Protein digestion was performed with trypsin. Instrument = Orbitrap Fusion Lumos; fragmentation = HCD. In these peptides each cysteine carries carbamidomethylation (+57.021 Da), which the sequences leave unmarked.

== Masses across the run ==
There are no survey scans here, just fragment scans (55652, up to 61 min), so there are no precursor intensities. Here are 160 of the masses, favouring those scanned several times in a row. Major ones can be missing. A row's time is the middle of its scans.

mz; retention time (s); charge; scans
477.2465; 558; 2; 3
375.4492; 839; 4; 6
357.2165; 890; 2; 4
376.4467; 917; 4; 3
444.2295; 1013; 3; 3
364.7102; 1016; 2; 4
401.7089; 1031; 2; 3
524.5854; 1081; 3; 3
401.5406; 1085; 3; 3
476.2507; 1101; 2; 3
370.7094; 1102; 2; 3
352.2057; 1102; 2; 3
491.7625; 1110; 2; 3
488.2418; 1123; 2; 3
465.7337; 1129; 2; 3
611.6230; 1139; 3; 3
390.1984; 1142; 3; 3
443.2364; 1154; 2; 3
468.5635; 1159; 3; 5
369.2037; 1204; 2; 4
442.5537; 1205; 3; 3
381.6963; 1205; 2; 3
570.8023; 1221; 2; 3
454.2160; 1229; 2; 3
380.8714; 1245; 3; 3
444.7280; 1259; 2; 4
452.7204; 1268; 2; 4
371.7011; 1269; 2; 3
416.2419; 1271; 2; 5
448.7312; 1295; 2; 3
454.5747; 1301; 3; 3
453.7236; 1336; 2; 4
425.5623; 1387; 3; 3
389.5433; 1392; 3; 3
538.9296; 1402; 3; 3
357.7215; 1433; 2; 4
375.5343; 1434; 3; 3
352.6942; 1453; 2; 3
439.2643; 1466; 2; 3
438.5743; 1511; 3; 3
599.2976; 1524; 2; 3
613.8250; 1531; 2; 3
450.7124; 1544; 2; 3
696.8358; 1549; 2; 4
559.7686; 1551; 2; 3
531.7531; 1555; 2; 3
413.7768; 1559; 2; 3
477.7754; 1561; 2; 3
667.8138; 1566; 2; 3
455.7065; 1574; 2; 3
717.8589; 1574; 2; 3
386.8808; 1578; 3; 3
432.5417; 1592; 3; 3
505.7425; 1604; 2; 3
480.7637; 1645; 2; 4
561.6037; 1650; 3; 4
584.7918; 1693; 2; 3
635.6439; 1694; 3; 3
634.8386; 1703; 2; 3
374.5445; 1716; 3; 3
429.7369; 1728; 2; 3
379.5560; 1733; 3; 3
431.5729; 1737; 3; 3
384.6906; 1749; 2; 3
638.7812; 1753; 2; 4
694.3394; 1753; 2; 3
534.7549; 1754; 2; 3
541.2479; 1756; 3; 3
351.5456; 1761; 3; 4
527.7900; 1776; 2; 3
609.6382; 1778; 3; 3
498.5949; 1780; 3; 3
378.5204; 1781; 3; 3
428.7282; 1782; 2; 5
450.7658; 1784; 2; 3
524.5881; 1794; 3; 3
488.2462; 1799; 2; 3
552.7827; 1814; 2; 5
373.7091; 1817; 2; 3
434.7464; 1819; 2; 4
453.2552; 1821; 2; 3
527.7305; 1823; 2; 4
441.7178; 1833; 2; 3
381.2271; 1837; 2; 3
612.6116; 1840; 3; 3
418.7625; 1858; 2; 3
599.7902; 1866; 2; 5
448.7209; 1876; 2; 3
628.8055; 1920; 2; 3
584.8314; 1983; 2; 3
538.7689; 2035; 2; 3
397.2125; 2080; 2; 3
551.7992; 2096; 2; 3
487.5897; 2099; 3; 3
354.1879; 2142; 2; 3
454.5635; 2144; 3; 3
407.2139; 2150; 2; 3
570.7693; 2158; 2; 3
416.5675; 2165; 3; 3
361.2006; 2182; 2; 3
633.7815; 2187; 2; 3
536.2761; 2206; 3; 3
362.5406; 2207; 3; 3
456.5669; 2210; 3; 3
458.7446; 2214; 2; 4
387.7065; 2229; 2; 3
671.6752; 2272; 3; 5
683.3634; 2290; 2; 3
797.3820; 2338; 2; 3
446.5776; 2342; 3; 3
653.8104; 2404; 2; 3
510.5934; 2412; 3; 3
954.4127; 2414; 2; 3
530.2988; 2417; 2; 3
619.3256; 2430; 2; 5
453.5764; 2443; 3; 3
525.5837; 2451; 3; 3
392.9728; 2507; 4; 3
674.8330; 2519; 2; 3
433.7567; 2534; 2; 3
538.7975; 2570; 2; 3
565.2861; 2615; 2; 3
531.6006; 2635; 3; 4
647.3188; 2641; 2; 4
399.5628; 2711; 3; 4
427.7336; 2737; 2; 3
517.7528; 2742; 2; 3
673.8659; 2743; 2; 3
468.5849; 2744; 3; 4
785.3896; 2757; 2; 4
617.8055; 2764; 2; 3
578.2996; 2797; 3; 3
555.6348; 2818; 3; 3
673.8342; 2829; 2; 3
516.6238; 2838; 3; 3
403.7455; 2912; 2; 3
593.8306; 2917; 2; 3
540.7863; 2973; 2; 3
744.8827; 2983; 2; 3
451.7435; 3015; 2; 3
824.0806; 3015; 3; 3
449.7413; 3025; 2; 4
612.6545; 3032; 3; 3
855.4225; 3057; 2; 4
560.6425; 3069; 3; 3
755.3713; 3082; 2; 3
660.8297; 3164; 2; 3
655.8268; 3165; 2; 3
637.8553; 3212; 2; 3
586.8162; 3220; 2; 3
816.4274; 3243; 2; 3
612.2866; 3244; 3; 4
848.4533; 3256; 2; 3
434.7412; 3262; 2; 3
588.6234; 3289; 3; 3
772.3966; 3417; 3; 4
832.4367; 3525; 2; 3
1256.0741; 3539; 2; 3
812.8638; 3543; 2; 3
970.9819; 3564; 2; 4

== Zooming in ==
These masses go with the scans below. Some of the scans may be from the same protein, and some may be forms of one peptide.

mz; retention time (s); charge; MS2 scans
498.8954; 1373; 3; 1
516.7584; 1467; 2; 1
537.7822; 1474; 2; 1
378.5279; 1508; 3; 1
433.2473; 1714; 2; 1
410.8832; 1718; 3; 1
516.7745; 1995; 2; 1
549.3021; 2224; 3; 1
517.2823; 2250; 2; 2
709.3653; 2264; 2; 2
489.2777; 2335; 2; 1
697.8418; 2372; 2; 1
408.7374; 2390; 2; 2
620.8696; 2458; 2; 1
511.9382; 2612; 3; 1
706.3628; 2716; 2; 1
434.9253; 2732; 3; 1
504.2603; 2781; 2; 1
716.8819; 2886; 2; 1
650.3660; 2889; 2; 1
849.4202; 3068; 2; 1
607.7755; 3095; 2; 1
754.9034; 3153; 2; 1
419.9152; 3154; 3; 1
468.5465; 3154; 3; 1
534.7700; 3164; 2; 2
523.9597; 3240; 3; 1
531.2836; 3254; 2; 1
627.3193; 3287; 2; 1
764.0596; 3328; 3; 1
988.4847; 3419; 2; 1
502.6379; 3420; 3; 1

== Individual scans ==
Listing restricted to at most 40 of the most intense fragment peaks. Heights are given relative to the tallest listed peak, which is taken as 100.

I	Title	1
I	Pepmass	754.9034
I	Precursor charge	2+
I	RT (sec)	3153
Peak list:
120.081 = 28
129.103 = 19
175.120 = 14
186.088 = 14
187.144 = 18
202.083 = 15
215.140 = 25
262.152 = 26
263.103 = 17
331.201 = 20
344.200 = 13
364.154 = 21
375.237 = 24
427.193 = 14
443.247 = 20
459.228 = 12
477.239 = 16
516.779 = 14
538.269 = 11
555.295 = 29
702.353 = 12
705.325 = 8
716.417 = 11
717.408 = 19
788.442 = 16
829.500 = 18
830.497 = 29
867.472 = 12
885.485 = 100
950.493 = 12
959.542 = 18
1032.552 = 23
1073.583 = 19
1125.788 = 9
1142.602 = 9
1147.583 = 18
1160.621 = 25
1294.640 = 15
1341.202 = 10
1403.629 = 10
Peptide candidates:
1. LTFDFPSQNKPSK 90%
Ions assigned:
immonium F 120.081
y1-H2O+ 129.103
a2+ 187.144
b2+ 215.140
int(FD) 263.103
y3+ 331.201
b3-H2O+ 344.200
int(TFD) 364.154
int(PSQN) 427.193
y8++ 443.247
b4-H2O+ 459.228
b4+ 477.239
y9++ 516.779
int(PSQNK) 555.295
y7+ 788.442
y8-H2O+ 867.472
y8+ 885.485
y9+ 1032.552
y10+ 1147.583
y11+ 1294.640

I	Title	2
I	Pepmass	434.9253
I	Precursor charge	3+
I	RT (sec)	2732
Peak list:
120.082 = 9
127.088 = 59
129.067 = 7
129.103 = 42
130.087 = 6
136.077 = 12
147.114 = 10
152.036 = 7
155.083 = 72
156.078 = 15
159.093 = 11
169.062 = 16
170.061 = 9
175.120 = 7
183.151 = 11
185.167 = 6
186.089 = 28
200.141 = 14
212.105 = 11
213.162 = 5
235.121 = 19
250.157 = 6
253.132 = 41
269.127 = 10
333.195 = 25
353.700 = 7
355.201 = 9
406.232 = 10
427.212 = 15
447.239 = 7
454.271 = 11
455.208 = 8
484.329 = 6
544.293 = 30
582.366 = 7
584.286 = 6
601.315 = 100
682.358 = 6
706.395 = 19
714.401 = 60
Peptide candidates:
1. GQVLAKPGSIVPH 80%
Ions assigned:
y1+ 156.078
b2-NH3+ 169.062
b2+ 186.089
y2-H2O+ 235.121
y2+ 253.132
y7++ 353.700
y7+ 706.395

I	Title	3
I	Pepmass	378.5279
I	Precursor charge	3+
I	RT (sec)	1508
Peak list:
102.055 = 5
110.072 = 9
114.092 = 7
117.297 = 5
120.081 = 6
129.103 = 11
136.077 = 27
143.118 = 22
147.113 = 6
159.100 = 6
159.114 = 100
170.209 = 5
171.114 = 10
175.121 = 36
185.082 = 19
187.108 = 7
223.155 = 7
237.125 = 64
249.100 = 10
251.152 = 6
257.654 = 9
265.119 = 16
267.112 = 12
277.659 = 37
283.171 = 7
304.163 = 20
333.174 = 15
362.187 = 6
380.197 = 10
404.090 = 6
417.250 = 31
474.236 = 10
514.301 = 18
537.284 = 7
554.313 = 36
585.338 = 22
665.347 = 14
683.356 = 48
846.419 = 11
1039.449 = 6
Peptide candidates:
1. SVTYEHIER 99%
Ions assigned:
immonium E 102.055
immonium H 110.072
immonium Y 136.077
a2+ 159.114
y1+ 175.121
b2+ 187.108
int(TY-CO) 237.125
int(EH-H2O) 249.100
int(HI) 251.152
int(TY) 265.119
int(EH) 267.112
y4++ 277.659
y2+ 304.163
y5-H2O++ 333.174
int(EHI-H2O) 362.187
int(EHI) 380.197
y3+ 417.250
y7++ 474.236
y4-NH3+ 537.284
y4+ 554.313
y5-H2O+ 665.347
y5+ 683.356
y6+ 846.419

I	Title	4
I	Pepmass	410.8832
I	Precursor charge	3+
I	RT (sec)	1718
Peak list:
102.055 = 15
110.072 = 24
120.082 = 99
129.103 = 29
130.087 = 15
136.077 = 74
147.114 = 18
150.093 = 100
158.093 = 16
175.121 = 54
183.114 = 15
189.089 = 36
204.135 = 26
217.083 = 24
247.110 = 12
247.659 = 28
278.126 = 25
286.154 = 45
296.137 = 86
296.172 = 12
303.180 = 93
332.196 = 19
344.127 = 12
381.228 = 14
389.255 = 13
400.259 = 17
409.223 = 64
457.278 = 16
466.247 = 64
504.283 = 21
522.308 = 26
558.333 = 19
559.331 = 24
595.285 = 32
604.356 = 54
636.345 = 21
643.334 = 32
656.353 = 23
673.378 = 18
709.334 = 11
Peptide candidates:
1. SAHLINEYQR 99%
Ions assigned:
immonium E 102.055
immonium H 110.072
immonium Y 136.077
y1-NH3+ 158.093
y1+ 175.121
b3-H2O+ 278.126
y2-NH3+ 286.154
b3+ 296.137
y2+ 303.180
a4+ 381.228
b4+ 409.223
y3+ 466.247
b5+ 522.308
y4+ 595.285
b6+ 636.345
y5+ 709.334

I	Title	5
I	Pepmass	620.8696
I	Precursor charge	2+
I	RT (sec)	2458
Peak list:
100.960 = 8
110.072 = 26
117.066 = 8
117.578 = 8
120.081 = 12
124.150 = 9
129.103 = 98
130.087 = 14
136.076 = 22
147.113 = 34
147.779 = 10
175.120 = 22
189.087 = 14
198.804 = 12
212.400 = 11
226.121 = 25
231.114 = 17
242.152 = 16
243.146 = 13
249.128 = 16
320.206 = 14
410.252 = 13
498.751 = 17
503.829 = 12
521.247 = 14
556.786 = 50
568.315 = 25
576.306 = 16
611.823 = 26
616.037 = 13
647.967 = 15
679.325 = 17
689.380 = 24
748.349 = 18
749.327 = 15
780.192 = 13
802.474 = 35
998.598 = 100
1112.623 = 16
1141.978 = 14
Peptide candidates:
1. KNPVLLQSVDK 99%
Ions assigned:
y1-H2O+ 129.103
y1-NH3+ 130.087
y1+ 147.113
b2-NH3+ 226.121
b2+ 243.146
y5+ 576.306
y6+ 689.380
y7+ 802.474
y9+ 998.598
y10+ 1112.623

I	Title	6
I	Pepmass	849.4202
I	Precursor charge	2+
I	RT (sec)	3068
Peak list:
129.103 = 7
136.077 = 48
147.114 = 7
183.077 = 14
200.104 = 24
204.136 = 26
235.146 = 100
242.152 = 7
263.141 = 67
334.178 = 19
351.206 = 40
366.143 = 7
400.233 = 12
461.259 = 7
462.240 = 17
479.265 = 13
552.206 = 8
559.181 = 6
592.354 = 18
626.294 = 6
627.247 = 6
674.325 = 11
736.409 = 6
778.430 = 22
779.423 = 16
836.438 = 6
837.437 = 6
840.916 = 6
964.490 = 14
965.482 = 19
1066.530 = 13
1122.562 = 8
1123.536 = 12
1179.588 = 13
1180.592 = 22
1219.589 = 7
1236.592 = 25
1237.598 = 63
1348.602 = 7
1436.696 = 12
Peptide candidates:
1. YVAQGGGTDAGELQFGK 99%
Ions assigned:
y1-H2O+ 129.103
immonium Y 136.077
y1+ 147.114
int(AQ) 200.104
y2+ 204.136
a2+ 235.146
int(LQ) 242.152
b2+ 263.141
b3+ 334.178
y3+ 351.206
b4+ 462.240
y4+ 479.265
y5+ 592.354
y14-NH3++ 674.325
precursor-NH3++ 840.916
y9+ 964.490
y11+ 1122.562
y12+ 1179.588
b13+ 1219.589
y13+ 1236.592

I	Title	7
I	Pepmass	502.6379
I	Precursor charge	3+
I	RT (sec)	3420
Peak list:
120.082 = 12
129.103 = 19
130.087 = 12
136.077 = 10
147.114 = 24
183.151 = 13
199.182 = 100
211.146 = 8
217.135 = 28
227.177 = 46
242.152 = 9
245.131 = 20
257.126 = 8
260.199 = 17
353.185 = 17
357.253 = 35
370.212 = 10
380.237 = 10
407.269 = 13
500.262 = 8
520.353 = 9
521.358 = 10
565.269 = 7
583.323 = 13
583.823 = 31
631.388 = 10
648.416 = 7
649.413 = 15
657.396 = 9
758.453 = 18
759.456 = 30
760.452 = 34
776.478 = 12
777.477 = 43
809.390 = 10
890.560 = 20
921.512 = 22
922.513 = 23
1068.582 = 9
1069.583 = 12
Peptide candidates:
1. ILIPFYTGKDPLK selected as M+1 99%
Ions assigned:
immonium F 120.082
y1-H2O+ 129.103
y1-NH3+ 130.087
immonium Y 136.077
y1+ 147.114
int(IP-CO) 183.151
a2+ 199.182
int(IP) 211.146
int(PF-CO) 217.135
b2+ 227.177
int(PF) 245.131
y2+ 260.199
y3+ 357.253
y10++ 583.323
y10++ isotope 583.823
y6+ 657.396
y7+ 758.453
y7+ isotope 759.456
y8+ 921.512
y8+ isotope 922.513
y9+ 1068.582
y9+ isotope 1069.583

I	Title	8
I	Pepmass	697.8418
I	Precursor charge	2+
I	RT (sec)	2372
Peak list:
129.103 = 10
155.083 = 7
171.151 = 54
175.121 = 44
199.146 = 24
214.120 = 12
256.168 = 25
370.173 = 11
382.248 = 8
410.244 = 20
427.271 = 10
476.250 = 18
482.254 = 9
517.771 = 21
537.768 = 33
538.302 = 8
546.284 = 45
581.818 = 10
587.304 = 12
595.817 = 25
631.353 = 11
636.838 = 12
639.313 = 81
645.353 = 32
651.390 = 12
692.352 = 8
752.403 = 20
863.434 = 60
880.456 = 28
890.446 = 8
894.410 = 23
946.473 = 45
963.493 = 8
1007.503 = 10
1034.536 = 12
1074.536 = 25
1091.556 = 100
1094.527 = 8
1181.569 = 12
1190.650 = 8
Peptide candidates:
1. VNSSISDSDIETK 90%
Ions assigned:
y1-H2O+ 129.103
b2+ 214.120
b4-H2O+ 370.173
y5-H2O+ 587.304
y6+ 692.352
y8+ 894.410
y9+ 1007.503
y10+ 1094.527
y11+ 1181.569

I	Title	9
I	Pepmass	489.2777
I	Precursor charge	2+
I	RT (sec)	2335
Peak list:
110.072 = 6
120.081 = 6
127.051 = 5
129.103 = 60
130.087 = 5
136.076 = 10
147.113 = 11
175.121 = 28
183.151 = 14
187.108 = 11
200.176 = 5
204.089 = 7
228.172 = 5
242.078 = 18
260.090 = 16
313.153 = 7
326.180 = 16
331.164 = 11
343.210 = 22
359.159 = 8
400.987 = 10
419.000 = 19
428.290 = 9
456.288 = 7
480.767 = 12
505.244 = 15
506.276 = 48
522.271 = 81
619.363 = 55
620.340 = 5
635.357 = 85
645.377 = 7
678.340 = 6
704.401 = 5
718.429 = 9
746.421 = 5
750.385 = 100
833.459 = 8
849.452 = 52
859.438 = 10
Peptide candidates:
1. KVDIPSYR 99%
Ions assigned:
immonium Y 136.076
y1+ 175.121
a2+ 200.176
b2+ 228.172
a4+ 428.290
b4+ 456.288
precursor-NH3++ 480.767
y4-NH3+ 505.244
y4+ 522.271
y5+ 635.357
y6+ 750.385
y7+ 849.452

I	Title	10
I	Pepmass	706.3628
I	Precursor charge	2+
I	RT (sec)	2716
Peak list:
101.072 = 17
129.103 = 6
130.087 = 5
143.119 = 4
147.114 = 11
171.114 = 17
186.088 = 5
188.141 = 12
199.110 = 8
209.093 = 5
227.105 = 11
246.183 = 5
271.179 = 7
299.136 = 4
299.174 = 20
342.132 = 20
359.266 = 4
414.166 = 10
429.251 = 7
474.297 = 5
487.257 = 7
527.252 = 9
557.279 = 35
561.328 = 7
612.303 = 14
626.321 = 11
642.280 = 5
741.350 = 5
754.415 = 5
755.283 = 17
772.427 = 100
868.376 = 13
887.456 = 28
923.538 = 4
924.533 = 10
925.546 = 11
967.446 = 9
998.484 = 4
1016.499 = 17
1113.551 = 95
Peptide candidates:
1. LGQPEDPNSDLVK 99%
Ions assigned:
immonium Q 101.072
y1-H2O+ 129.103
y1-NH3+ 130.087
a2+ 143.119
y1+ 147.114
b2+ 171.114
int(GQ) 186.088
int(PE-CO) 199.110
int(PE-H2O) 209.093
int(PE) 227.105
y2+ 246.183
a3+ 271.179
int(PNS) 299.136
b3+ 299.174
int(PED) 342.132
y3+ 359.266
int(DPNS) 414.166
y4+ 474.297
int(PNSDL) 527.252
y10++ 557.279
y5+ 561.328
y11-H2O++ 612.303
int(PNSDLV) 626.321
y7-H2O+ 754.415
y7+ 772.427
y8+ 887.456
y9-H2O+ 998.484
y9+ 1016.499
y10+ 1113.551

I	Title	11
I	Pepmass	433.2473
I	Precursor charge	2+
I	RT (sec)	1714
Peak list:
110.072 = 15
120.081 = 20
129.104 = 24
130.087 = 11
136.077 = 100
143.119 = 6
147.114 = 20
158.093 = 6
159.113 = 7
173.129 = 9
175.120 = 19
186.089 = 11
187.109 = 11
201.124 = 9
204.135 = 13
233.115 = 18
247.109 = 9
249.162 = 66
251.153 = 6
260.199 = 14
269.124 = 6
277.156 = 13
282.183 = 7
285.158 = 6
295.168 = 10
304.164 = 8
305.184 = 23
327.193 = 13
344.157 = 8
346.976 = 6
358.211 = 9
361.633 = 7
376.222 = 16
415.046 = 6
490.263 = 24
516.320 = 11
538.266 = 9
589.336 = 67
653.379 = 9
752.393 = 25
Peptide candidates:
1. LYVNATGK 99%
Ions assigned:
y1-H2O+ 129.104
y1-NH3+ 130.087
immonium Y 136.077
y1+ 147.114
int(NA-CO) 158.093
int(NA) 186.089
y2-NH3+ 187.109
y2+ 204.135
a2+ 249.162
b2+ 277.156
int(VNA) 285.158
y6++ 295.168
y3+ 305.184
int(NATG) 344.157
b3-H2O+ 358.211
b3+ 376.222
b4+ 490.263
y6+ 589.336
y7+ 752.393

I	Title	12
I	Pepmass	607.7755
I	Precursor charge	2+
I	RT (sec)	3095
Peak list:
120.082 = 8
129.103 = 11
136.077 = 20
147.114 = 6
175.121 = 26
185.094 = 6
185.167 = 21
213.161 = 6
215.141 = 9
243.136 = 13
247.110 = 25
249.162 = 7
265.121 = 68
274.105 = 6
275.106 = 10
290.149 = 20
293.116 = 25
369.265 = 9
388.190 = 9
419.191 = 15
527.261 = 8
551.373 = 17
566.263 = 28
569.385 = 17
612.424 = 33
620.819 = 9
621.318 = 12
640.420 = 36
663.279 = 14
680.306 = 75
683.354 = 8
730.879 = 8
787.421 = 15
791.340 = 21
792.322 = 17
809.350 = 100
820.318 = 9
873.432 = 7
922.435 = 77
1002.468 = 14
Peptide candidates:
1. EYLENFEDR 99%
Ions assigned:
immonium F 120.082
immonium Y 136.077
y1+ 175.121
int(LE-CO) 215.141
int(LE) 243.136
a2+ 265.121
b2-H2O+ 275.106
y2+ 290.149
b2+ 293.116
b3-H2O+ 388.190
y3+ 419.191
y4+ 566.263
y5-NH3+ 663.279
y5+ 680.306
y6-H2O+ 791.340
y6-NH3+ 792.322
y6+ 809.350
y7+ 922.435

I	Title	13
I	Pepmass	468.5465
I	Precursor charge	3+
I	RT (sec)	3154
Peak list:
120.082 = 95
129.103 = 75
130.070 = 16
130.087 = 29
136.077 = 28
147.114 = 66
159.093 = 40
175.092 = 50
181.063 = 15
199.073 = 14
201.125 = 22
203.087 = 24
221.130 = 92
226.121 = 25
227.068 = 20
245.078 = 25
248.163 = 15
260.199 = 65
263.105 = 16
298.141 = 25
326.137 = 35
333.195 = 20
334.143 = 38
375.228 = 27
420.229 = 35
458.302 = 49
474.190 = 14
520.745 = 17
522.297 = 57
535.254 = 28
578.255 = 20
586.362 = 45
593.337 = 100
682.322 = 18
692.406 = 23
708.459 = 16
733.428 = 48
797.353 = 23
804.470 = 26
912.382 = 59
Peptide candidates:
1. TFDKDDFDSWK 99%
Ions assigned:
immonium F 120.082
y1-H2O+ 129.103
y1-NH3+ 130.087
y1+ 147.114
immonium W 159.093
a2+ 221.130
y2+ 333.195
y3+ 420.229
int(DKDD) 474.190
y8++ 520.745
y4+ 535.254
y9++ 578.255
y5+ 682.322
y6+ 797.353
y7+ 912.382
Probably co-isolated: MAFGAPLTK/2 at m/z 468.26, with b2+ 203.087, y2+ 248.163, y4+ 458.302, y6+ 586.362, y7+ 733.428, y8+ 804.470

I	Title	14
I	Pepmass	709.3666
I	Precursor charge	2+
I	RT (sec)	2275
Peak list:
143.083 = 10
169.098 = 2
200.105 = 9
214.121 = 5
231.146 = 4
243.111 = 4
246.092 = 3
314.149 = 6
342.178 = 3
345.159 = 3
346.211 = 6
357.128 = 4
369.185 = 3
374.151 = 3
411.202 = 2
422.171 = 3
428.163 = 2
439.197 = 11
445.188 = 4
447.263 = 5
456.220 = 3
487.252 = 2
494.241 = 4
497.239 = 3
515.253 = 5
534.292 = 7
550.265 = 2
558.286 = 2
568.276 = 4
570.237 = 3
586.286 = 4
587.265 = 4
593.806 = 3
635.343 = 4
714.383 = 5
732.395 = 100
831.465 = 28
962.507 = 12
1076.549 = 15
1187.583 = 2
Peptide candidates:
1. AAAQNMVPTSTGAAK 99%
Ions assigned:
b2+ 143.083
int(AQ) 200.105
b3+ 214.121
int(QN) 243.111
int(NM) 246.092
int(AQN) 314.149
b4+ 342.178
int(NMV) 345.159
y4+ 346.211
int(QNM) 374.151
b5-NH3+ 439.197
int(AQNM) 445.188
y5+ 447.263
b5+ 456.220
int(PTSTGA) 515.253
y6+ 534.292
b6-NH3+ 570.237
b6+ 587.265
y12-H2O++ 593.806
y7+ 635.343
y8-H2O+ 714.383
y8+ 732.395
y9+ 831.465
y10+ 962.507
y11+ 1076.549
y12-NH3+ 1187.583

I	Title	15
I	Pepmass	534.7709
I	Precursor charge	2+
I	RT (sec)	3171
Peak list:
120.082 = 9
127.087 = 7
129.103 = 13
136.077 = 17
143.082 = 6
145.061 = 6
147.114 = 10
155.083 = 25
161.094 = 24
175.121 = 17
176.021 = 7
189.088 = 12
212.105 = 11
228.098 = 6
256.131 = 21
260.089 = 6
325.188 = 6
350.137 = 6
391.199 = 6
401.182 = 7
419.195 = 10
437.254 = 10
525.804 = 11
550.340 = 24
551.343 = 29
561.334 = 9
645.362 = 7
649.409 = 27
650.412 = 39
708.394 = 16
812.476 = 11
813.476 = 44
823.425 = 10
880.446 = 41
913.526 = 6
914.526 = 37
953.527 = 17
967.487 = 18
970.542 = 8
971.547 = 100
Peptide candidates:
1. TSGDFSDLVK 99%
Ions assigned:
immonium F 120.082
y1-H2O+ 129.103
y1+ 147.114
a2+ 161.094
b2+ 189.088
b3-H2O+ 228.098
int(SGD) 260.089
int(DFS) 350.137
y5+ 561.334
y6+ 708.394
y7+ 823.425
y8+ 880.446
y9+ 967.487

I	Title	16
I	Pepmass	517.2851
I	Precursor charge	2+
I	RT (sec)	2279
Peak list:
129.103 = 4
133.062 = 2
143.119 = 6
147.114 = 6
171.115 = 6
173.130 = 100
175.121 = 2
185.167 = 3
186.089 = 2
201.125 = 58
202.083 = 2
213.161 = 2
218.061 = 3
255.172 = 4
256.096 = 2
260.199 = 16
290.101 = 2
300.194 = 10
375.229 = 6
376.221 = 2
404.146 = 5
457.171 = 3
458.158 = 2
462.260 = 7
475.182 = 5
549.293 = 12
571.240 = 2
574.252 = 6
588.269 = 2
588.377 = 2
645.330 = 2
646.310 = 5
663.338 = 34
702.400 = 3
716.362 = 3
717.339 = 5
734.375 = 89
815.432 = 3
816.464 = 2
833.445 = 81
Peptide candidates:
1. SLVANSSDLK 99%
Ions assigned:
y1-H2O+ 129.103
int(VA-CO) 143.119
y1+ 147.114
int(VA) 171.115
a2+ 173.130
int(LV-CO) 185.167
int(AN) 186.089
b2+ 201.125
int(NS) 202.083
int(LV) 213.161
y2+ 260.199
int(SSD) 290.101
b3+ 300.194
y3+ 375.229
int(NSSD) 404.146
y4+ 462.260
y5+ 549.293
y6-H2O+ 645.330
y6-NH3+ 646.310
y6+ 663.338
y7-H2O+ 716.362
y7+ 734.375
y8-H2O+ 815.432
y8+ 833.445

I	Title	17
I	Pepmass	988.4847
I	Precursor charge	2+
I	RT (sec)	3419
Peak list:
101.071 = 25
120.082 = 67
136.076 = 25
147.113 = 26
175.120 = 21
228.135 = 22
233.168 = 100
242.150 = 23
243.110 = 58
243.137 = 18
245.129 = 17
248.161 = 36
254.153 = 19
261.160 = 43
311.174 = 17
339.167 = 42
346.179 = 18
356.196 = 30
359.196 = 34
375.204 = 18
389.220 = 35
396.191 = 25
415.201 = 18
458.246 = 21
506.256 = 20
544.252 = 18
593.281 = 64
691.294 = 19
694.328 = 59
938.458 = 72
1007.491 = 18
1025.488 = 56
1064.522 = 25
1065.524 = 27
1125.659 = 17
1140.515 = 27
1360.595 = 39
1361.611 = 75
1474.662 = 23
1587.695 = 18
Peptide candidates:
1. FLQNLGYDSPFTSEETK 90%
Ions assigned:
immonium Q 101.071
immonium F 120.082
immonium Y 136.076
y1+ 147.113
int(NL) 228.135
a2+ 233.168
int(LQ) 242.150
int(QN) 243.110
int(PF) 245.129
y2+ 248.161
b2+ 261.160
int(PFT) 346.179
int(LQN) 356.196
y3-H2O+ 359.196
b3+ 389.220
y5+ 593.281
int(PFTSEE) 691.294
y6+ 694.328
y8+ 938.458
y9+ 1025.488
y10+ 1140.515
y12+ 1360.595

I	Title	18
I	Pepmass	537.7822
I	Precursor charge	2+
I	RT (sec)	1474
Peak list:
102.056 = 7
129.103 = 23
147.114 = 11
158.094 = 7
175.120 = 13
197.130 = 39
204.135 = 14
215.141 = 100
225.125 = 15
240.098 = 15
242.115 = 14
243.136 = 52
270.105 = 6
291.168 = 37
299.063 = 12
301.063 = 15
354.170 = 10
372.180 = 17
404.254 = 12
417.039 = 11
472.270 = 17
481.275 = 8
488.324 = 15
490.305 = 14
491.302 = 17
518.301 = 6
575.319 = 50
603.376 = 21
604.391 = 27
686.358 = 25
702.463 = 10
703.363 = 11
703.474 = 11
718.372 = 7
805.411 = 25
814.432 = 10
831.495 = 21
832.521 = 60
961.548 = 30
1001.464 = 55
Peptide candidates:
1. ELEQGNISGK 99%
Ions assigned:
a1+ 102.056
y1-H2O+ 129.103
y1+ 147.114
y2+ 204.135
a2+ 215.141
b2-H2O+ 225.125
b2+ 243.136
y3+ 291.168
b3-H2O+ 354.170
b3+ 372.180
y4+ 404.254
y5+ 518.301
y6+ 575.319
y7-NH3+ 686.358

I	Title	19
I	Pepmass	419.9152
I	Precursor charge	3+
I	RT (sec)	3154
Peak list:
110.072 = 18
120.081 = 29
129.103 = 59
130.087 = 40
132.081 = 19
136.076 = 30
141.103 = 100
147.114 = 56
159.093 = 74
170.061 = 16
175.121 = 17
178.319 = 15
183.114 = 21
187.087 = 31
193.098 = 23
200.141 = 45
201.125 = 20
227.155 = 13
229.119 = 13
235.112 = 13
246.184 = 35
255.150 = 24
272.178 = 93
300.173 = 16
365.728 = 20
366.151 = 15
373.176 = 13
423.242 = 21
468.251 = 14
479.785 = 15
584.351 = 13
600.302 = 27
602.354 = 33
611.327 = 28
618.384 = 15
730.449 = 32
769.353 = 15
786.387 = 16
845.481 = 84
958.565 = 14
Peptide candidates:
1. LWIDKENIVK 99%
Ions assigned:
y1-H2O+ 129.103
y1-NH3+ 130.087
y1+ 147.114
immonium W 159.093
int(ID-CO) 201.125
int(ID) 229.119
y2+ 246.184
a2+ 272.178
b2+ 300.173
y6++ 365.728
int(DKE) 373.176
y7++ 423.242
y8++ 479.785
y5-H2O+ 584.351
y5+ 602.354
y6+ 730.449
y7+ 845.481
y8+ 958.565

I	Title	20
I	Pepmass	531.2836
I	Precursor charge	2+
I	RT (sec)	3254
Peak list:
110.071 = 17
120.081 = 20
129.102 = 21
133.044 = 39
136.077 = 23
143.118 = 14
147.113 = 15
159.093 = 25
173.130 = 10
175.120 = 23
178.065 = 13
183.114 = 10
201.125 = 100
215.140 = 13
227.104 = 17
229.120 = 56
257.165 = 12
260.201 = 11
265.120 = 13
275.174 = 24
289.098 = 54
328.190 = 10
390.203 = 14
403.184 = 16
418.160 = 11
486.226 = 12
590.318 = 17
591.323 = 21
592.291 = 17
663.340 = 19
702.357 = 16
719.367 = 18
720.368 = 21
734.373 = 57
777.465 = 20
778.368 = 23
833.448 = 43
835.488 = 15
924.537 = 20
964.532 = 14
Against scan 16, the neutral mass is about 28.00 Da heavier. Shared peaks include that scan's y1+, y2+, y6+, y7+ and y8+. Moved by the same mass: scan 16's b2+ to 229.120, b3+ to 328.190.
Peptide candidates:
1. (+27.99)-SLVANSSDLK 75%
Ions assigned:
y1-H2O+ 129.102
y1+ 147.113
a2+ 201.125
b2+ 229.120
y2+ 260.201
b3+ 328.190
int(SSDL) 403.184
y6+ 663.340
y7+ 734.373
y8+ 833.448

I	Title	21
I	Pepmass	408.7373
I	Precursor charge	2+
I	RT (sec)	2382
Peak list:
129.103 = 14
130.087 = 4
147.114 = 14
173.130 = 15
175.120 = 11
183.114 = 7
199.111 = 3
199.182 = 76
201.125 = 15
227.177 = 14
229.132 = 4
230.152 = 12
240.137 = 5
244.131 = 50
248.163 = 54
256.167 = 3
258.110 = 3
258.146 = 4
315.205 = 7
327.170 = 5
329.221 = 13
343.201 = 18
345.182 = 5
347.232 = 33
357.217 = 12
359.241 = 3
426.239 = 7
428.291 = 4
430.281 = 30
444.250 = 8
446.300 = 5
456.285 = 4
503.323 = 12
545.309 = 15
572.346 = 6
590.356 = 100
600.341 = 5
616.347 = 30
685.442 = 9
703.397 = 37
Peptide candidates:
1. LSADALAR 99%
Ions assigned:
a2+ 173.130
y1+ 175.120
b2-H2O+ 183.114
b2+ 201.125
y2-NH3+ 229.132
y3+ 359.241
y4+ 430.281
y5+ 545.309
y6+ 616.347

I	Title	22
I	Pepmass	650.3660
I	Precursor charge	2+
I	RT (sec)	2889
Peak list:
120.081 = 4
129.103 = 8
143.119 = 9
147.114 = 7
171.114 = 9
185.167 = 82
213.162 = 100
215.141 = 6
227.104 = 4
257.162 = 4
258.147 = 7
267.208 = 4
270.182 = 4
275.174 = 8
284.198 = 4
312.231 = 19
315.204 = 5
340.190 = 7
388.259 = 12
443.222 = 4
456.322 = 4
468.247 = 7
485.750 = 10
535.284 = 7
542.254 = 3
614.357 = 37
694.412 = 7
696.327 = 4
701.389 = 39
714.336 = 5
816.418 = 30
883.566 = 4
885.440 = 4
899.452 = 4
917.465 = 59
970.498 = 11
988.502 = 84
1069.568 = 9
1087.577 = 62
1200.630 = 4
Peptide candidates:
1. VLVATDSPELQK 99%
Ions assigned:
y1-H2O+ 129.103
int(VA-CO) 143.119
y1+ 147.114
int(VA) 171.114
a2+ 185.167
b2+ 213.162
int(PE) 227.104
y2-H2O+ 257.162
y2-NH3+ 258.147
y2+ 275.174
int(LVA) 284.198
b3+ 312.231
int(PEL) 340.190
y3+ 388.259
int(PELQ) 468.247
y9-H2O++ 485.750
y10-H2O++ 535.284
y5+ 614.357
y6+ 701.389
y7+ 816.418
y8-H2O+ 899.452
y8+ 917.465
y9-H2O+ 970.498
y9+ 988.502
y10-H2O+ 1069.568
y10+ 1087.577

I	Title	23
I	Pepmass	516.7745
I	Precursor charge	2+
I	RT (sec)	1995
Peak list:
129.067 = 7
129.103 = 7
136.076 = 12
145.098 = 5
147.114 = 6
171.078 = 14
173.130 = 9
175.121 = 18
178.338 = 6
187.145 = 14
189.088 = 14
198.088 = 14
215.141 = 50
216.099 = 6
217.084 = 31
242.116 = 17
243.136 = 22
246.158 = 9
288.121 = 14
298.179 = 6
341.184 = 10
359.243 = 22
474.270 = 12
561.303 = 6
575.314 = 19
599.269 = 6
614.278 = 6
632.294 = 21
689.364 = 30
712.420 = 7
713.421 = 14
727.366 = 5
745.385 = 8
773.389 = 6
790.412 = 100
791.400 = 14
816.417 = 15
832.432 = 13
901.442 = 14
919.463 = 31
Peptide candidates:
1. LETNTDLAR 99%
Ions assigned:
y1+ 175.121
int(TD-CO) 189.088
int(TN-H2O) 198.088
a2+ 215.141
int(TN) 216.099
int(TD) 217.084
b2+ 243.136
y2+ 246.158
y3+ 359.243
y4+ 474.270
y5+ 575.314
y6+ 689.364
y7-NH3+ 773.389
y7+ 790.412
y8-H2O+ 901.442
y8+ 919.463

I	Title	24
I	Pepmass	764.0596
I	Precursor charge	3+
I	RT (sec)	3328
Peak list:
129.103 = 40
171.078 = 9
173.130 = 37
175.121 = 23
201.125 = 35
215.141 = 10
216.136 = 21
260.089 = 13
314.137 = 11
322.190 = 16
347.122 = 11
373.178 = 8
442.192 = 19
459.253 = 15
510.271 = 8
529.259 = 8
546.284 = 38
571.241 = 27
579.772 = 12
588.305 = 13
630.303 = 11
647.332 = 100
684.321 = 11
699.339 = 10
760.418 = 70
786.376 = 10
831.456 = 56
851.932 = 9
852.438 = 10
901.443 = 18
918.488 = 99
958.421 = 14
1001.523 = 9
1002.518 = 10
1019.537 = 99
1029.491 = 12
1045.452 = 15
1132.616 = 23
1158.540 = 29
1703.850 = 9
Peptide candidates:
1. LSGDSKPTDQELTSAITSHFR 99%
Ions assigned:
a2+ 173.130
y1+ 175.121
b2+ 201.125
int(LT) 215.141
int(SK) 216.136
int(SGD) 260.089
int(PTD) 314.137
y2+ 322.190
int(SGDS) 347.122
b4+ 373.178
y3+ 459.253
y9++ 510.271
y4-NH3+ 529.259
y4+ 546.284
int(PTDQE) 571.241
b11++ 579.772
b6+ 588.305
y5-NH3+ 630.303
y5+ 647.332
y6+ 760.418
y7+ 831.456
y15++ 851.932
y15++ isotope 852.438
b9+ 901.443
y8+ 918.488
y9-H2O+ 1001.523
y9-NH3+ 1002.518
y9+ 1019.537
b10+ 1029.491
y10+ 1132.616
b11+ 1158.540

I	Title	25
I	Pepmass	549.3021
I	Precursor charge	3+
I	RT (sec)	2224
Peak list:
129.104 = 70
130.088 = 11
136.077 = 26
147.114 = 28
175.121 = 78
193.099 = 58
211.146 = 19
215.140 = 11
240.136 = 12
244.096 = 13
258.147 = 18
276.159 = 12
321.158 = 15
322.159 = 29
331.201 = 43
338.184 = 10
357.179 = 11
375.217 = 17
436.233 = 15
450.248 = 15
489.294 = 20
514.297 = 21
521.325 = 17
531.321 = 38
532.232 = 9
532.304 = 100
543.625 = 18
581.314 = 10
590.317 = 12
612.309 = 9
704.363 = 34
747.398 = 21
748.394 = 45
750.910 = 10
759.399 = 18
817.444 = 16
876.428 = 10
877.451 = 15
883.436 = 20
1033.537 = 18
Peptide candidates:
1. KNEIKDTLNNSIEK 99%
Ions assigned:
y1-H2O+ 129.104
y1-NH3+ 130.088
y1+ 147.114
y2-H2O+ 258.147
y2+ 276.159
precursor-NH3+++ 543.625
y10++ 581.314
y5+ 590.317
y6+ 704.363
y13++ 759.399
y7+ 817.444

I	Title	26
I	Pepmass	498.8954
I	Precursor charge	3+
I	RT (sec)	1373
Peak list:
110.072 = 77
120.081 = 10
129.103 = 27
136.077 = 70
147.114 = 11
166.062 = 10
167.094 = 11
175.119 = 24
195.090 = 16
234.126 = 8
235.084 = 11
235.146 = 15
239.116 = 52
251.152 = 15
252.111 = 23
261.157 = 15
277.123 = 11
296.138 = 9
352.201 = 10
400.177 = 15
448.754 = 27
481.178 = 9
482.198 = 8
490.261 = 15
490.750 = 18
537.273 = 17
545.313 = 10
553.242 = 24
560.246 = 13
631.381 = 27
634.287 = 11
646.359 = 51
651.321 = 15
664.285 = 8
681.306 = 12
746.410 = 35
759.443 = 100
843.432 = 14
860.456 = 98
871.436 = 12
Peptide candidates:
1. ASHEQQYNFENK 99%
Ions assigned:
immonium H 110.072
immonium F 120.081
y1-H2O+ 129.103
immonium Y 136.077
y1+ 147.114
y2+ 261.157
b5++ 277.123
b3+ 296.138
y4+ 537.273
b5+ 553.242
y5-NH3+ 634.287
y5+ 651.321
b6-NH3+ 664.285
b6+ 681.306

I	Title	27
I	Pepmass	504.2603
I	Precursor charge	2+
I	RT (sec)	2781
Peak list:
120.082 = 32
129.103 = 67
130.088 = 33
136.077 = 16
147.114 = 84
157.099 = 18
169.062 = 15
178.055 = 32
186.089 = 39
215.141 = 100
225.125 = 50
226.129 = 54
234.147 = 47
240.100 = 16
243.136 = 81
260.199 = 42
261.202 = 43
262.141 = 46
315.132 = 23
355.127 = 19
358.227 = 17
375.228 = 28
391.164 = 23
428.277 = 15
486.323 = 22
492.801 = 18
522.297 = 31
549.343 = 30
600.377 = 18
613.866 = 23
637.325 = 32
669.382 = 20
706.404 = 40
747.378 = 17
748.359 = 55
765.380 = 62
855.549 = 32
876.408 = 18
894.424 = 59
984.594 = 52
Peptide candidates:
1. LEQDFIDK 99%
Ions assigned:
immonium F 120.082
y1-H2O+ 129.103
y1-NH3+ 130.088
y1+ 147.114
a2+ 215.141
b2-H2O+ 225.125
b2+ 243.136
y2+ 262.141
y3+ 375.228
int(QDF) 391.164
y4+ 522.297
y5+ 637.325
y6-H2O+ 747.378
y6-NH3+ 748.359
y6+ 765.380
y7+ 894.424

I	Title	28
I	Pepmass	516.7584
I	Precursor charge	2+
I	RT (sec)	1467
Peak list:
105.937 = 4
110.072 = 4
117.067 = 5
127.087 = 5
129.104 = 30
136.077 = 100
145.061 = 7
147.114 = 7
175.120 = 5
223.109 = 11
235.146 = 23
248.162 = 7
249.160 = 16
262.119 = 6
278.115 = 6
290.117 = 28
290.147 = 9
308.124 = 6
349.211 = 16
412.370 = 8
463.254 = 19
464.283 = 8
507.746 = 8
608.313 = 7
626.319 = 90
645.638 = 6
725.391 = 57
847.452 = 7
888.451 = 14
Peptide candidates:
1. GSYVYNTTK 99%
Ions assigned:
a2+ 117.067
y1-H2O+ 129.104
immonium Y 136.077
b2+ 145.061
y1+ 147.114
y2+ 248.162
int(YN) 278.115
b3-H2O+ 290.117
b3+ 308.124
y3+ 349.211
y4+ 463.254
y5-H2O+ 608.313
y5+ 626.319
y6+ 725.391
y7+ 888.451

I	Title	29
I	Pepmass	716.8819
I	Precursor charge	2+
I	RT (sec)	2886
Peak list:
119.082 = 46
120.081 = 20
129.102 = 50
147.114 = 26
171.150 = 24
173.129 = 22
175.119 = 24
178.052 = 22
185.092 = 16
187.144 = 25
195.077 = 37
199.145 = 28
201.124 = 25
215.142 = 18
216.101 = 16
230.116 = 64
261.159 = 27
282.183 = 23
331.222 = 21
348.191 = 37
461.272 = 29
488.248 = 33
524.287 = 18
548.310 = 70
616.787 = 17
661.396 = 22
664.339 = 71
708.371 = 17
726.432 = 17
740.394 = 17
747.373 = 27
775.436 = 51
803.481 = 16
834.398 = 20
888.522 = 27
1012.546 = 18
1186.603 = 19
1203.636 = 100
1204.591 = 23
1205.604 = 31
Peptide candidates:
1. TQSNNLNLSLSNK 99%
Ions assigned:
y1-H2O+ 129.102
y1+ 147.114
int(LS-CO) 173.129
int(LS) 201.124
int(QS) 216.101
b2+ 230.116
y2+ 261.159
y3+ 348.191
y4+ 461.272
y5+ 548.310
y6+ 661.396
precursor-NH3++ 708.371
y7+ 775.436
y8+ 888.522
y11-NH3+ 1186.603
y11+ 1203.636

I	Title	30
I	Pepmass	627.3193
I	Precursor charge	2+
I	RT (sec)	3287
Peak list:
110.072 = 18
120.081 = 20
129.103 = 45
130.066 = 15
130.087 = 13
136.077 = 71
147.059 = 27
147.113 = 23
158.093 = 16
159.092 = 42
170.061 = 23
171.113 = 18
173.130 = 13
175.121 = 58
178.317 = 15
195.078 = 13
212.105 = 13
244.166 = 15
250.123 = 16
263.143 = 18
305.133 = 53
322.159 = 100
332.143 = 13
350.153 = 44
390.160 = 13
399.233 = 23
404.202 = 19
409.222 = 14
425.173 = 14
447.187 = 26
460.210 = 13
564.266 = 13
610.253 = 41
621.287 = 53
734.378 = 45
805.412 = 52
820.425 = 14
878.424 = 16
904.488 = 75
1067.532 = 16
Peptide candidates:
1. WYVALGSSNEK 99%
Ions assigned:
y1-H2O+ 129.103
y1-NH3+ 130.087
immonium Y 136.077
y1+ 147.113
immonium W 159.092
int(VA) 171.113
int(YV) 263.143
a2+ 322.159
b2-H2O+ 332.143
b2+ 350.153
y4-NH3+ 460.210
y5+ 564.266
y6+ 621.287
y7+ 734.378
y8+ 805.412
y9+ 904.488
y10+ 1067.532

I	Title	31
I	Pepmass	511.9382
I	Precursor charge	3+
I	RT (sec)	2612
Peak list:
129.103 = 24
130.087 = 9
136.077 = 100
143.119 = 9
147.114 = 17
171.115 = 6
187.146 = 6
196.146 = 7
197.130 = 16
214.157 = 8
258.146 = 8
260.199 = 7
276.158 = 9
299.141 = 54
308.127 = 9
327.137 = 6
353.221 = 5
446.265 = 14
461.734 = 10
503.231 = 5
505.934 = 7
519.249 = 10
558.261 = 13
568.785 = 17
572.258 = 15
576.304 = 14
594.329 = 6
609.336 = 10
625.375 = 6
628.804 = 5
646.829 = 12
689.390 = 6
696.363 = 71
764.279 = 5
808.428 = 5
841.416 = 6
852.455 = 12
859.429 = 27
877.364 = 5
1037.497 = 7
Peptide candidates:
1. QLGVVDCHDHLIK 99%
Ions assigned:
y1-H2O+ 129.103
y1-NH3+ 130.087
y1+ 147.114
y3++ 187.146
a2+ 214.157
y2+ 260.199
y7++ 461.734
precursor-H2O+++ 505.934
y8++ 519.249
y9++ 568.785
b10-H2O++ 572.258
b6-H2O+ 594.329
y5+ 625.375
b11-H2O++ 628.804
y11++ 646.829
y8+ 1037.497

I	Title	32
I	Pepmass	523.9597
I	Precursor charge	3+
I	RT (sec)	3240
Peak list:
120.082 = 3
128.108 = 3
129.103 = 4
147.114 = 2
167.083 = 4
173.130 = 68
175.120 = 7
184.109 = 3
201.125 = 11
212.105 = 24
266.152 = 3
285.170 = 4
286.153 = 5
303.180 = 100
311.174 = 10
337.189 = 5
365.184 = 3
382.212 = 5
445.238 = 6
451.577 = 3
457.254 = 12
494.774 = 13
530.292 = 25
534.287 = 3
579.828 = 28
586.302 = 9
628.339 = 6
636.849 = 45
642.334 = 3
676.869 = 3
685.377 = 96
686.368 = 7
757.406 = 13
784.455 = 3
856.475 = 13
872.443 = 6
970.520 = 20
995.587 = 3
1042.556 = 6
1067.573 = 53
Peptide candidates:
1. SIPNVAVFRPADQR 99%
Ions assigned:
immonium F 120.082
a2+ 173.130
y1+ 175.120
int(PN-CO) 184.109
b2+ 201.125
int(PN) 212.105
y2-H2O+ 285.170
y2-NH3+ 286.153
y2+ 303.180
int(PNV) 311.174
int(PNVA) 382.212
y7++ 445.238
y12+++ 457.254
y8++ 494.774
y9++ 530.292
y10++ 579.828
y5+ 586.302
y11-NH3++ 628.339
y11++ 636.849
y12-NH3++ 676.869
y12++ 685.377
y7-NH3+ 872.443
y9-NH3+ 1042.556

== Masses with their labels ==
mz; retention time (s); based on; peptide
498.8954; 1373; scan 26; ASHEQQYNFENK
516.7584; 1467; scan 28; GSYVYNTTK
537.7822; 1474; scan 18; ELEQGNISGK
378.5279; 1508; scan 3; SVTYEHIER
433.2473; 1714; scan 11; LYVNATGK
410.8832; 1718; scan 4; SAHLINEYQR
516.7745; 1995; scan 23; LETNTDLAR
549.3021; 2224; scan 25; KNEIKDTLNNSIEK
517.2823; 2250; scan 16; SLVANSSDLK
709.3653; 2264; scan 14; AAAQNMVPTSTGAAK
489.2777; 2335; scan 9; KVDIPSYR
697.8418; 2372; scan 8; VNSSISDSDIETK
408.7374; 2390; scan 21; LSADALAR
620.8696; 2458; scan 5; KNPVLLQSVDK
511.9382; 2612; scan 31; QLGVVDCHDHLIK
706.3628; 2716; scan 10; LGQPEDPNSDLVK
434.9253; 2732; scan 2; GQVLAKPGSIVPH (uncertain)
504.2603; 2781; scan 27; LEQDFIDK
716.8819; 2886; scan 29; TQSNNLNLSLSNK
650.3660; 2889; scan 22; VLVATDSPELQK
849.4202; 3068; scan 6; YVAQGGGTDAGELQFGK
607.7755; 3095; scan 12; EYLENFEDR
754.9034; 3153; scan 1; LTFDFPSQNKPSK
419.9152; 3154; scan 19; LWIDKENIVK
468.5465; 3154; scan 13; TFDKDDFDSWK
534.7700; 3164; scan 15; TSGDFSDLVK
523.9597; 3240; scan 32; SIPNVAVFRPADQR
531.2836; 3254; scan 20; (+27.99)-SLVANSSDLK (uncertain)
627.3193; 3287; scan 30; WYVALGSSNEK
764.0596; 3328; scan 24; LSGDSKPTDQELTSAITSHFR
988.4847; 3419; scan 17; FLQNLGYDSPFTSEETK
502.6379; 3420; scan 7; ILIPFYTGKDPLK selected as M+1